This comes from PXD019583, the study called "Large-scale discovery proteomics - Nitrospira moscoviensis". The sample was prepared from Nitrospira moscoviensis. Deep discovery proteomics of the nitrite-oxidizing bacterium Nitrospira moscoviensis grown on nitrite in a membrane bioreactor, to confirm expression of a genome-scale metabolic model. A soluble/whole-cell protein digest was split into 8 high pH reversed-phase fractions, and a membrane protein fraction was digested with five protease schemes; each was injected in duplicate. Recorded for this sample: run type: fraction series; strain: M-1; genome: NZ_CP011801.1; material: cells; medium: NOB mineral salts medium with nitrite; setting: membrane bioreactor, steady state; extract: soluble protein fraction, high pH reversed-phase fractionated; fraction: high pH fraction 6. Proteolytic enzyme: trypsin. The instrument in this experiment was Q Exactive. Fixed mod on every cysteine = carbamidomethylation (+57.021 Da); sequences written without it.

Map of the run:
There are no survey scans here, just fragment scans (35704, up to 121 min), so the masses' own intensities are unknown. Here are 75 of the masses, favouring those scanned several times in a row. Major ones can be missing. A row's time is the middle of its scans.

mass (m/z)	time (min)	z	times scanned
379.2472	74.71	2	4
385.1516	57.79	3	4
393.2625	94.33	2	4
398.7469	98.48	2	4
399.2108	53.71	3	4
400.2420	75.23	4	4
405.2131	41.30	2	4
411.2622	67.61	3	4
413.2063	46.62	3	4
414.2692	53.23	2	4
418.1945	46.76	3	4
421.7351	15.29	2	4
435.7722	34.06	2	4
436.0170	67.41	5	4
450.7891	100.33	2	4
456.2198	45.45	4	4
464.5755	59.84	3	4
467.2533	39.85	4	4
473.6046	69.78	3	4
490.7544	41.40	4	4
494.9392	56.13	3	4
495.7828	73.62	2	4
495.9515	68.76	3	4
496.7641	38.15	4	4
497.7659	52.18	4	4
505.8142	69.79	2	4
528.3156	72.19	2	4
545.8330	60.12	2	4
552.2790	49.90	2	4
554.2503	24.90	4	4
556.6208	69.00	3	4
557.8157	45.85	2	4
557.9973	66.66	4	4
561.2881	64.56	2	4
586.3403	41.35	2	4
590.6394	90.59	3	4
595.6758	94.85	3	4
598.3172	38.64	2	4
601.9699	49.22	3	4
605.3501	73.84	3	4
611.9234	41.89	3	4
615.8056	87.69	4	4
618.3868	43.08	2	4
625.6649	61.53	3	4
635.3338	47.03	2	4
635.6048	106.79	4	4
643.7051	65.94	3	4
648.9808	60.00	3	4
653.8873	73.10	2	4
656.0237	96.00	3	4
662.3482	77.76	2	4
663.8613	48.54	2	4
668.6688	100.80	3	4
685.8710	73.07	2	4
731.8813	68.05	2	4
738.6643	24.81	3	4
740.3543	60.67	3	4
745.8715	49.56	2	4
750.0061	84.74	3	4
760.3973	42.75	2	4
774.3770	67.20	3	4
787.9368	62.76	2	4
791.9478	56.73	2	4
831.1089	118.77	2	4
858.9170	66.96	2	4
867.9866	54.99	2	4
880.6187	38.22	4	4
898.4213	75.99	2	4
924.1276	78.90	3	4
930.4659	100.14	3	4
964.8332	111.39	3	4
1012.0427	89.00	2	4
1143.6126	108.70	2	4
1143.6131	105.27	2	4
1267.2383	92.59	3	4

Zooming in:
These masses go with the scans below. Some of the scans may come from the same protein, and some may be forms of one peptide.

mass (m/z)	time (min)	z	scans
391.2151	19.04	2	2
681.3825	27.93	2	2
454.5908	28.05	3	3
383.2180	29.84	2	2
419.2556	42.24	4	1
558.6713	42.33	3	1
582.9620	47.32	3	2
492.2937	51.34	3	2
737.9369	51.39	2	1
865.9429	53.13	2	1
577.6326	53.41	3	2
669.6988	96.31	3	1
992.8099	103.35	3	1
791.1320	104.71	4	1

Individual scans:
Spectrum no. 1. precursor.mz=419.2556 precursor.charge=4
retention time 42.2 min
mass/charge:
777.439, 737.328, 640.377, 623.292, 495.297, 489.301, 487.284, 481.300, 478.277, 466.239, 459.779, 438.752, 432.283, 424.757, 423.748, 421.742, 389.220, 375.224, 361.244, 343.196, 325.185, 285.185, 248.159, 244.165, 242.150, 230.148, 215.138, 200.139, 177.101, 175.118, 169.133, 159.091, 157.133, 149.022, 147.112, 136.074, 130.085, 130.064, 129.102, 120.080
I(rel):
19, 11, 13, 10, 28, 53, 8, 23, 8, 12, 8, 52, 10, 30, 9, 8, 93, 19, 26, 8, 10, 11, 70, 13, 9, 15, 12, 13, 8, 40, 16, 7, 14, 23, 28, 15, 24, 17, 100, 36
Fragment assignments: 147.112 (y(1)+ +K), 248.159 (y(2)+ +T), 361.244 (y(3)+ +I), 432.283 (y(4)+ +A), 489.301 (y(5)+ +G), 200.139 (b(2)+ +AK), 640.377 (b(7)+), 777.439 (b(8)+ +H), 389.220 (b(8)++), 438.752 (b(9)++ +V), 495.297 (b(10)++ +L), 129.102 (y(1)-H2O+), 130.085 (y(1)-NH3+), 230.148 (y(2)-H2O+), 215.138 (internal IT), 242.150 (internal AGL), 325.185 (internal PVGA), 343.196 (internal GAIT)
Suggested sequence: AKQAGLAHVLPVGAITK
Match confidence: very strong

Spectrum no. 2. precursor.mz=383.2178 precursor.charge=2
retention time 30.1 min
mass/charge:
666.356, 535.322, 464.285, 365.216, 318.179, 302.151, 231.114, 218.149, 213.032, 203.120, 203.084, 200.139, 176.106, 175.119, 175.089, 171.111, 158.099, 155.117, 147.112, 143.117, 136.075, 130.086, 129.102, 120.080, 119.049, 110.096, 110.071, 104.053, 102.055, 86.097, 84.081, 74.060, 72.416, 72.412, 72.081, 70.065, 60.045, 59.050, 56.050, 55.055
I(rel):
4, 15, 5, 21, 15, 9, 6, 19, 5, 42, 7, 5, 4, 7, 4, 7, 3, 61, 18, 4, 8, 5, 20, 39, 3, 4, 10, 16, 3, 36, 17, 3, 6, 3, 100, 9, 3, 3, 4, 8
Fragment assignments: 147.112 (y(1)+ +K), 218.149 (y(2)+ +A), 365.216 (y(3)+ +F), 464.285 (y(4)+ +V), 535.322 (y(5)+ +A), 666.356 (y(6)+ +M), 231.114 (b(2)+ +VM), 302.151 (b(3)+ +A), 129.102 (y(1)-H2O+), 130.086 (y(1)-NH3+), 200.139 (y(2)-H2O+), 203.120 (a(2)+), 143.117 (internal AV-CO), 171.111 (internal AV), 175.089 (internal MA-CO), 203.084 (internal MA), 318.179 (internal AVF), 72.081 (imm. V), 84.081 (imm. K-NH3), 104.053 (imm. M), 120.080 (imm. F)
Suggested sequence: VMAVFAK
Match confidence: very strong

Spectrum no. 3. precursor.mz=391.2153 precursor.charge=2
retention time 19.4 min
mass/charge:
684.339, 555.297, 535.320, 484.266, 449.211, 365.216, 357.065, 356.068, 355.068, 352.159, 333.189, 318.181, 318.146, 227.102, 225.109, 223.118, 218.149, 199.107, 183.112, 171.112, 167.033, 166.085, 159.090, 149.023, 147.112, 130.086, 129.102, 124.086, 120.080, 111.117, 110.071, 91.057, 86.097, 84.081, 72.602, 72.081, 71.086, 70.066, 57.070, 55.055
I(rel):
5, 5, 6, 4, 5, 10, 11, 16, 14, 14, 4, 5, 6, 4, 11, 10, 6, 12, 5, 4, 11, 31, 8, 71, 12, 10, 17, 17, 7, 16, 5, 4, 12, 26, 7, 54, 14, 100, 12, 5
Against scan 2, this peptide measures about 16.00 Da heavier. Recurring here: scan 2's y(1)+, y(2)+, y(3)+ and y(5)+. Moved by the same mass: that scan's b(3)+ to 318.146.
Fragment assignments: 147.112 (y(1)+ +K), 218.149 (y(2)+ +A), 365.216 (y(3)+ +F), 535.320 (y(5)+ +AV), 318.146 (b(3)+ +VM(ox)A), 129.102 (y(1)-H2O+), 130.086 (y(1)-NH3+), 183.112 (b(2)-CH4SO+), 72.081 (imm. V), 84.081 (imm. K-NH3), 120.080 (imm. F)
Suggested sequence: VM(ox)AVFAK
Match confidence: very strong

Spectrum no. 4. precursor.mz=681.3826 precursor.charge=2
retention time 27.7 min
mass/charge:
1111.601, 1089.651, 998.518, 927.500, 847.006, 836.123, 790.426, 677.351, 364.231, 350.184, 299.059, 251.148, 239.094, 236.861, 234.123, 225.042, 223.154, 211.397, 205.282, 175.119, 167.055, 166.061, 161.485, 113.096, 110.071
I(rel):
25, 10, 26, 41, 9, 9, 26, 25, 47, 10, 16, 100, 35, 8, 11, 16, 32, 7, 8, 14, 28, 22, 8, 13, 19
Fragment assignments: 175.119 (y(1)+ +R), 677.351 (y(7)+), 790.426 (y(8)+ +I), 927.500 (y(9)+ +H), 998.518 (y(10)+ +A), 1111.601 (y(11)+ +L), 251.148 (b(2)+ +LH), 364.231 (b(3)+ +L), 223.154 (a(2)+), 110.071 (imm. H)
Suggested sequence: LHLAHISTAGSVR
Match confidence: very strong

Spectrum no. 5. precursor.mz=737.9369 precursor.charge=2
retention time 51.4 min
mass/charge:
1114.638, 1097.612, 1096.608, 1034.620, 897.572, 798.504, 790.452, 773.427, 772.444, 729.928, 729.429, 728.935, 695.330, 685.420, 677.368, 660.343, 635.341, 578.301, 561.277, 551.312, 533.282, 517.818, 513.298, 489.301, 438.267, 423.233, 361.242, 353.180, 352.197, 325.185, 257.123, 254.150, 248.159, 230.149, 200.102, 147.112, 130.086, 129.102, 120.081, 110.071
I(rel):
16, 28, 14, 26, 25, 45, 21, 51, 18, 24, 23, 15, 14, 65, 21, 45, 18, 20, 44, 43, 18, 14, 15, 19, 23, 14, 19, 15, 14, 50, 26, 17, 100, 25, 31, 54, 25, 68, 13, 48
Against scan 1, the neutral mass is about 199.13 Da lighter. Shared peaks include that scan's y(1)+, y(2)+, y(3)+ and y(5)+. Shifted by that mass: scan 1's b(8)+ to 578.301 (b(6)+ here).
Fragment assignments: 147.112 (y(1)+ +K), 248.159 (y(2)+ +T), 361.242 (y(3)+ +I), 489.301 (y(5)+ +GA), 685.420 (y(7)+ +PV), 798.504 (y(8)+ +L), 897.572 (y(9)+ +V), 1034.620 (y(10)+ +H), 517.818 (y(10)++), 200.102 (b(2)+ +QA), 257.123 (b(3)+ +G), 578.301 (b(6)+ +LAH), 677.368 (b(7)+ +V), 790.452 (b(8)+ +L), 1114.638 (b(12)+), 129.102 (y(1)-H2O+), 130.086 (y(1)-NH3+), 230.149 (y(2)-H2O+), 352.197 (b(4)-H2O+), 353.180 (b(4)-NH3+), 423.233 (b(5)-H2O+), 561.277 (b(6)-NH3+), 660.343 (b(7)-NH3+), 772.444 (b(8)-H2O+), 773.427 (b(8)-NH3+), 513.298 (b(11)-H2O++), 1097.612 (b(12)-NH3+), 728.935 (p-H2O++), 729.429 (p-NH3++), 254.150 (internal PVG), 325.185 (internal PVGA), 438.267 (internal PVGAI), 110.071 (imm. H), 729.928 (p-NH3++ M+1)
Suggested sequence: QAGLAHVLPVGAITK
Match confidence: very strong

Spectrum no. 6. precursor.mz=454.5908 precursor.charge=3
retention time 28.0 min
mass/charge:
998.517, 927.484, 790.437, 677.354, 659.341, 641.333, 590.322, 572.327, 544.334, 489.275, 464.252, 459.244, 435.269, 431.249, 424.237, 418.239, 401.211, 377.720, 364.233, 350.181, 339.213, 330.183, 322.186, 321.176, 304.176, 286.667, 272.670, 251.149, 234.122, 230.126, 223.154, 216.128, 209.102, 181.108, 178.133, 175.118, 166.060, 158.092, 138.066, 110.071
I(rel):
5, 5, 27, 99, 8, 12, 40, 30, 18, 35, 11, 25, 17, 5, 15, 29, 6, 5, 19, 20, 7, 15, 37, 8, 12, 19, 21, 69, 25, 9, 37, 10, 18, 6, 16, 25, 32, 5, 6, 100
The same neutral mass as scan 4, in a different charge state and at about the same time. Recurring here: scan 4's b(2)+, b(3)+, y(1)+, y(7)+ and y(8)+.
Fragment assignments: 175.118 (y(1)+ +R), 418.239 (y(4)+ +GSV), 489.275 (y(5)+ +A), 590.322 (y(6)+ +T), 677.354 (y(7)+ +S), 790.437 (y(8)+ +I), 464.252 (y(9)++ +H), 251.149 (b(2)+ +LH), 364.233 (b(3)+ +L), 435.269 (b(4)+ +A), 572.327 (b(5)+ +H), 286.667 (b(5)++), 158.092 (y(1)-NH3+), 401.211 (y(4)-NH3+), 659.341 (y(7)-H2O+), 377.720 (b(7)-H2O++), 223.154 (a(2)+), 544.334 (a(5)+), 181.108 (internal AH-CO), 209.102 (internal AH), 322.186 (internal HLA), 459.244 (internal HLAH), 110.071 (imm. H)
Suggested sequence: LHLAHISTAGSVR
Match confidence: very strong

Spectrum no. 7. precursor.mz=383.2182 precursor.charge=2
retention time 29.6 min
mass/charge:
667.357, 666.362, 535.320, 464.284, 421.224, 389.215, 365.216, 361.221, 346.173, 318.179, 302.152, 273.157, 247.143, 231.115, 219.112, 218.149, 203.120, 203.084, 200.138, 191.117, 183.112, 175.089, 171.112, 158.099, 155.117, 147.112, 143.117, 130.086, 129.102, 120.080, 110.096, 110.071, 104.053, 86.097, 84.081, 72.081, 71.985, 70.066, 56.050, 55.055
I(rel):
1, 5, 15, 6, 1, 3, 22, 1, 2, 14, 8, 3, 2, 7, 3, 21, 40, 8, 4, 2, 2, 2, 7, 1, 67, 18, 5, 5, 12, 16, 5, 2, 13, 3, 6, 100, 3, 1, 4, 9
The same precursor as scan 2 and at about the same time. The peaks in common include that scan's b(2)+, b(3)+, y(1)+, y(2)+, y(3)+, y(4)+, y(5)+ and y(6)+.
Fragment assignments: 147.112 (y(1)+ +K), 218.149 (y(2)+ +A), 365.216 (y(3)+ +F), 464.284 (y(4)+ +V), 535.320 (y(5)+ +A), 666.362 (y(6)+ +M), 231.115 (b(2)+ +VM), 302.152 (b(3)+ +A), 129.102 (y(1)-H2O+), 130.086 (y(1)-NH3+), 200.138 (y(2)-H2O+), 203.120 (a(2)+), 143.117 (internal AV-CO), 171.112 (internal AV), 175.089 (internal MA-CO), 191.117 (internal FA-CO), 203.084 (internal MA), 219.112 (internal FA), 247.143 (internal VF), 318.179 (internal AVF), 389.215 (internal AVFA), 72.081 (imm. V), 84.081 (imm. K-NH3), 104.053 (imm. M), 120.080 (imm. F)
Suggested sequence: VMAVFAK
Match confidence: very strong

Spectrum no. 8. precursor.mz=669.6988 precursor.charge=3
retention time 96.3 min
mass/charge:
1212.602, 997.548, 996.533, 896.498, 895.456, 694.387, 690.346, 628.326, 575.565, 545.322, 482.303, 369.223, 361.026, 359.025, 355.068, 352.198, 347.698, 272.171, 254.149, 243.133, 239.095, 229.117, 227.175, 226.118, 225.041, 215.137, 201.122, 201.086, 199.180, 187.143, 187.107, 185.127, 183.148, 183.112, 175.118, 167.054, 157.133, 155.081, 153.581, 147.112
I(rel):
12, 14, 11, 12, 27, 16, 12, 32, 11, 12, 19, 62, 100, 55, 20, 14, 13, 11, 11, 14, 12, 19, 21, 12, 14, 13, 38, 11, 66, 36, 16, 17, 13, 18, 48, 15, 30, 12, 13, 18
Fragment assignments: 175.118 (y(1)+ +R), 272.171 (y(2)+ +P), 369.223 (y(3)+ +P), 482.303 (y(4)+ +L), 694.387 (y(6)+ +PD), 347.698 (y(6)++), 895.456 (y(9)+ +GSG), 227.175 (b(2)+ +LL), 896.498 (b(9)+), 352.198 (y(3)-NH3+), 199.180 (a(2)+)
Suggested sequence: LLDGVDGLLLTGSGPDLPPR as its M+2 isotope
Match confidence: strong

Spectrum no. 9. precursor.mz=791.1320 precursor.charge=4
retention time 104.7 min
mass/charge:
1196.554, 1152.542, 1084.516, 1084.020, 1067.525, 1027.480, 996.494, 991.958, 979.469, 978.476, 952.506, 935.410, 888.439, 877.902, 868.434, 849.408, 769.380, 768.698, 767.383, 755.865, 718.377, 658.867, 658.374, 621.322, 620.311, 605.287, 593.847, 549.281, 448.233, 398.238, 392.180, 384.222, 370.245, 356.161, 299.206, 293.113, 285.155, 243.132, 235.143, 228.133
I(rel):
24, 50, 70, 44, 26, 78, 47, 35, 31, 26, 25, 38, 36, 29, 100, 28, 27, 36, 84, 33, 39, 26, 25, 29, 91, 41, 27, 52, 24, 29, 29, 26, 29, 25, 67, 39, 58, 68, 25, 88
Fragment assignments: 605.287 (y(5)+), 718.377 (y(6)+ +L), 849.408 (y(7)+ +M), 755.865 (y(12)++), 877.902 (y(14)++ +ED), 935.410 (y(15)++ +D), 991.958 (y(16)++ +L), 1027.480 (y(17)++ +A), 1084.020 (y(18)++ +L), 1152.542 (y(19)++ +H), 768.698 (y(19)+++), 243.132 (b(2)+ +EL), 356.161 (b(3)-H2O+), 1084.516 (y(18)++ M+1)
Suggested sequence: ELMLELQHLALDEDRYVNEMLEEATR as its M+1 isotope
Match confidence: moderate
Not ruled out: ELMLELQ(deam)HLALDEDRYVNEMLEEATR, very weak

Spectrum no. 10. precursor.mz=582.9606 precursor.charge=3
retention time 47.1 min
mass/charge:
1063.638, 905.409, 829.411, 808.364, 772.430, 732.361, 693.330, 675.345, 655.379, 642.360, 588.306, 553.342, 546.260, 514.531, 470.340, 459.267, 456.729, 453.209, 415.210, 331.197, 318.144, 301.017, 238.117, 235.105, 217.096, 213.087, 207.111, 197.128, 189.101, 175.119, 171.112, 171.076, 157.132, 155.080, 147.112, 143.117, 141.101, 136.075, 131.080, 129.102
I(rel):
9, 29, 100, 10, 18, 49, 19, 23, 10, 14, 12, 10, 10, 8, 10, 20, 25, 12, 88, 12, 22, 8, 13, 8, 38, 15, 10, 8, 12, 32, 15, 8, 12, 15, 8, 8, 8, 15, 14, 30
Fragment assignments: 175.119 (y(1)+ +R), 546.260 (y(5)+), 693.330 (y(6)+ +F), 808.364 (y(7)+ +D), 905.409 (y(8)+ +P), 453.209 (y(8)++), 642.360 (b(6)+)
Suggested sequence: M(ox)KPVIGVTPDFNAGER
Match confidence: strong

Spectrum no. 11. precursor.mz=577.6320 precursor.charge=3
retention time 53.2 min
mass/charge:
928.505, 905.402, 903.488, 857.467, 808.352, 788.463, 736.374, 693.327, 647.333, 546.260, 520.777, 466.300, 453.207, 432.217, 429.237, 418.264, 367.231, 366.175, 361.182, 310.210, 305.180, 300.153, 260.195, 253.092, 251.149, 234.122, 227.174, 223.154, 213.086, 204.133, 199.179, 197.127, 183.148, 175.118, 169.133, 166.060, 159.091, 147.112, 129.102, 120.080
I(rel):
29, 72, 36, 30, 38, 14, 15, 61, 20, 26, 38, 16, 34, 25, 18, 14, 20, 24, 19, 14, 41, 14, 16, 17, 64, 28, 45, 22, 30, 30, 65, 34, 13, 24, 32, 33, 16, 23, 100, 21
Against scan 10, the neutral mass is about 15.99 Da lighter. Recurring here: scan 10's y(1)+, y(5)+, y(6)+, y(7)+, y(8)+ and y(8)++.
Fragment assignments: 175.118 (y(1)+ +R), 361.182 (y(3)+ +GE), 432.217 (y(4)+ +A), 546.260 (y(5)+ +N), 693.327 (y(6)+ +F), 808.352 (y(7)+ +D), 905.402 (y(8)+ +P), 453.207 (y(8)++), 736.374 (y(14)++), 310.210 (internal PVI), 367.231 (internal PVIG), 466.300 (internal PVIGV), 120.080 (imm. F)
Suggested sequence: MKPVIGVTPDFNAGER
Match confidence: very strong

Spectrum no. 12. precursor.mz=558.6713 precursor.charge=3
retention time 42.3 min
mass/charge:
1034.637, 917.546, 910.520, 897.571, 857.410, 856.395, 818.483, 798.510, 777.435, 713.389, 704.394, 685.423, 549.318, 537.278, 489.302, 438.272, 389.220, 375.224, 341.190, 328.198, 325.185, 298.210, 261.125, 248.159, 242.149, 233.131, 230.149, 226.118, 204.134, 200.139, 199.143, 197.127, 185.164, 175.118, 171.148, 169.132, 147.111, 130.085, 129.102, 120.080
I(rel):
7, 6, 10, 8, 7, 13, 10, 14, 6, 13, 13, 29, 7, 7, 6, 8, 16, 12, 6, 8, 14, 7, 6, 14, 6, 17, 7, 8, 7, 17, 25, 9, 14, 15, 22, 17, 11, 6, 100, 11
Same neutral mass as scan 1, at another charge and at about the same time. Recurring here: scan 1's b(2)+, b(8)+, b(8)++, y(1)+, y(2)+ and y(5)+.
Fragment assignments: 147.111 (y(1)+ +K), 248.159 (y(2)+ +T), 489.302 (y(5)+ +GAI), 685.423 (y(7)+ +PV), 798.510 (y(8)+ +L), 897.571 (y(9)+ +V), 1034.637 (y(10)+ +H), 200.139 (b(2)+ +AK), 328.198 (b(3)+ +Q), 777.435 (b(8)+), 389.220 (b(8)++), 129.102 (y(1)-H2O+), 130.085 (y(1)-NH3+), 230.149 (y(2)-H2O+), 242.149 (internal AGL), 325.185 (internal PVGA), 438.272 (internal PVGAI)
Suggested sequence: AKQAGLAHVLPVGAITK
Match confidence: very strong

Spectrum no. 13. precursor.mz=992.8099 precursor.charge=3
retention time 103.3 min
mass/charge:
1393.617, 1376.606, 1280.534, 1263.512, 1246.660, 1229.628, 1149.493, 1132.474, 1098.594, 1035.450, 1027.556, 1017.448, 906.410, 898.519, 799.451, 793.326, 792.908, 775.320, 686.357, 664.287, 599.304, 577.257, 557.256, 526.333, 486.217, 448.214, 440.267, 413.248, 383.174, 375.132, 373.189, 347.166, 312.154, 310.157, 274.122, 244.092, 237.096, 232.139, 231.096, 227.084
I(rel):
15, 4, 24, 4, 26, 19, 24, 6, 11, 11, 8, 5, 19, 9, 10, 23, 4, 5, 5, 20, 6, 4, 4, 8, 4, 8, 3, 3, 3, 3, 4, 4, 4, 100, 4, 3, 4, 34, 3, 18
Fragment assignments: nothing assigned
Suggested sequence: no peptide assigned

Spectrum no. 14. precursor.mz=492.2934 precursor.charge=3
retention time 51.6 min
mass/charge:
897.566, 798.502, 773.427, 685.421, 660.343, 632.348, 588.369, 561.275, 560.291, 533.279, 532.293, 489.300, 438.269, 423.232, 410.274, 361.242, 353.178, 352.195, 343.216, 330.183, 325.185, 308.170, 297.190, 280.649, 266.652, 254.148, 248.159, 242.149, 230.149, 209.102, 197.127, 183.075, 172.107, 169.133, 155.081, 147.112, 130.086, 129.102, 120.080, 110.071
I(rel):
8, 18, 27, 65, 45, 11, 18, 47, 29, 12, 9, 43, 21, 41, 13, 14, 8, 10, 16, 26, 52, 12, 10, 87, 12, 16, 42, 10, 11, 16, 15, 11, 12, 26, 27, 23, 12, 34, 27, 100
Same neutral mass as scan 5, in a different charge state and at about the same time. Shared peaks include scan 5's y(1)+, y(2)+, y(3)+, y(5)+, y(7)+, y(8)+ and y(9)+.
Fragment assignments: 147.112 (y(1)+ +K), 248.159 (y(2)+ +T), 361.242 (y(3)+ +I), 489.300 (y(5)+ +GA), 588.369 (y(6)+ +V), 685.421 (y(7)+ +P), 343.216 (y(7)++), 798.502 (y(8)+ +L), 897.566 (y(9)+ +V), 129.102 (y(1)-H2O+), 130.086 (y(1)-NH3+), 230.149 (y(2)-H2O+), 183.075 (b(2)-NH3+), 352.195 (b(4)-H2O+), 353.178 (b(4)-NH3+), 423.232 (b(5)-H2O+), 560.291 (b(6)-H2O+), 561.275 (b(6)-NH3+), 280.649 (b(6)-H2O++), 660.343 (b(7)-NH3+), 330.183 (b(7)-H2O++), 773.427 (b(8)-NH3+), 172.107 (a(2)+), 169.133 (internal PV-CO), 197.127 (internal PV), 209.102 (internal AH), 242.149 (internal AGL), 254.148 (internal PVG), 308.170 (internal AHV), 325.185 (internal PVGA), 438.269 (internal PVGAI), 110.071 (imm. H)
Suggested sequence: QAGLAHVLPVGAITK
Match confidence: very strong

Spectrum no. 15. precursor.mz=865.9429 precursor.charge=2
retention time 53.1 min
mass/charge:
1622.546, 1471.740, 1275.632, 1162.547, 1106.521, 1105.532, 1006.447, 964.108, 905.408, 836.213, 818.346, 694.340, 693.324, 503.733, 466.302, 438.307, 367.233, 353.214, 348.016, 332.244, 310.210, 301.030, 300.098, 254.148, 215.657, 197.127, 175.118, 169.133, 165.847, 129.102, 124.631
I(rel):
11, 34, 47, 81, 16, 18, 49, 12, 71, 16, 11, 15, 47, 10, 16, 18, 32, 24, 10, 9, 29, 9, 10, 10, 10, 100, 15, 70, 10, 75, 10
Same neutral mass as scan 11, at another charge and at about the same time. The peaks in common include scan 11's y(1)+, y(6)+ and y(8)+.
Fragment assignments: 175.118 (y(1)+ +R), 693.324 (y(6)+), 905.408 (y(8)+ +PD), 1006.447 (y(9)+ +T), 503.733 (y(9)++), 1105.532 (y(10)+ +V), 1162.547 (y(11)+ +G), 1275.632 (y(12)+ +I), 1471.740 (y(14)+ +PV), 169.133 (internal PV-CO), 197.127 (internal PV), 310.210 (internal PVI), 367.233 (internal PVIG), 438.307 (internal KPVI), 466.302 (internal PVIGV)
Suggested sequence: MKPVIGVTPDFNAGER
Match confidence: very strong

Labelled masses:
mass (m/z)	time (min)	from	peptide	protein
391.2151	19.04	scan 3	VM(ox)AVFAK	secF
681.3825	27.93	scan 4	LHLAHISTAGSVR	pyrC
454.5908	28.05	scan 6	LHLAHISTAGSVR	pyrC
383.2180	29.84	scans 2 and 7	VMAVFAK	secF
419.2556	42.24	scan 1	AKQAGLAHVLPVGAITK	pyrC
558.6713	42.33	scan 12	AKQAGLAHVLPVGAITK	pyrC
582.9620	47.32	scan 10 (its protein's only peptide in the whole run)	M(ox)KPVIGVTPDFNAGER	gamma-glutamyl-gamma-aminobutyrate hydrolase (A0A0K2G6R9) (rests on one peptide)
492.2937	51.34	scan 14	QAGLAHVLPVGAITK	pyrC
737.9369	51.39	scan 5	QAGLAHVLPVGAITK	pyrC
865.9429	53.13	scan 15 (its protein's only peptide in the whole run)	MKPVIGVTPDFNAGER	gamma-glutamyl-gamma-aminobutyrate hydrolase (A0A0K2G6R9) (rests on one peptide)
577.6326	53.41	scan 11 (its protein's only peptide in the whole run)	MKPVIGVTPDFNAGER	gamma-glutamyl-gamma-aminobutyrate hydrolase (A0A0K2G6R9) (rests on one peptide)
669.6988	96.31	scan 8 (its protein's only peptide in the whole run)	LLDGVDGLLLTGSGPDLPPR as its M+2 isotope	gamma-glutamyl-gamma-aminobutyrate hydrolase (A0A0K2G6R9) (rests on one peptide)
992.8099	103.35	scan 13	no label	-
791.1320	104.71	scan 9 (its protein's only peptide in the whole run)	ELMLELQHLALDEDRYVNEMLEEATR as its M+1 isotope (uncertain)	CopG-like ribbon-helix-helix domain-containing protein (A0A0K2GHS4) (rests on one peptide)

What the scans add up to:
- Scans 1, 4, 5, 6, 12 and 14: 3 peptides of Dihydroorotase (pyrC, A0A0K2GFT9). These scans cover residues 112-128 and 228-240 of its 428 residues.
- Scans 8, 10, 11 and 15: 2 peptides of gamma-glutamyl-gamma-aminobutyrate hydrolase (NITMOv2_0185, A0A0K2G6R9). These scans cover residues 1-16 and 58-77 of its 246 residues.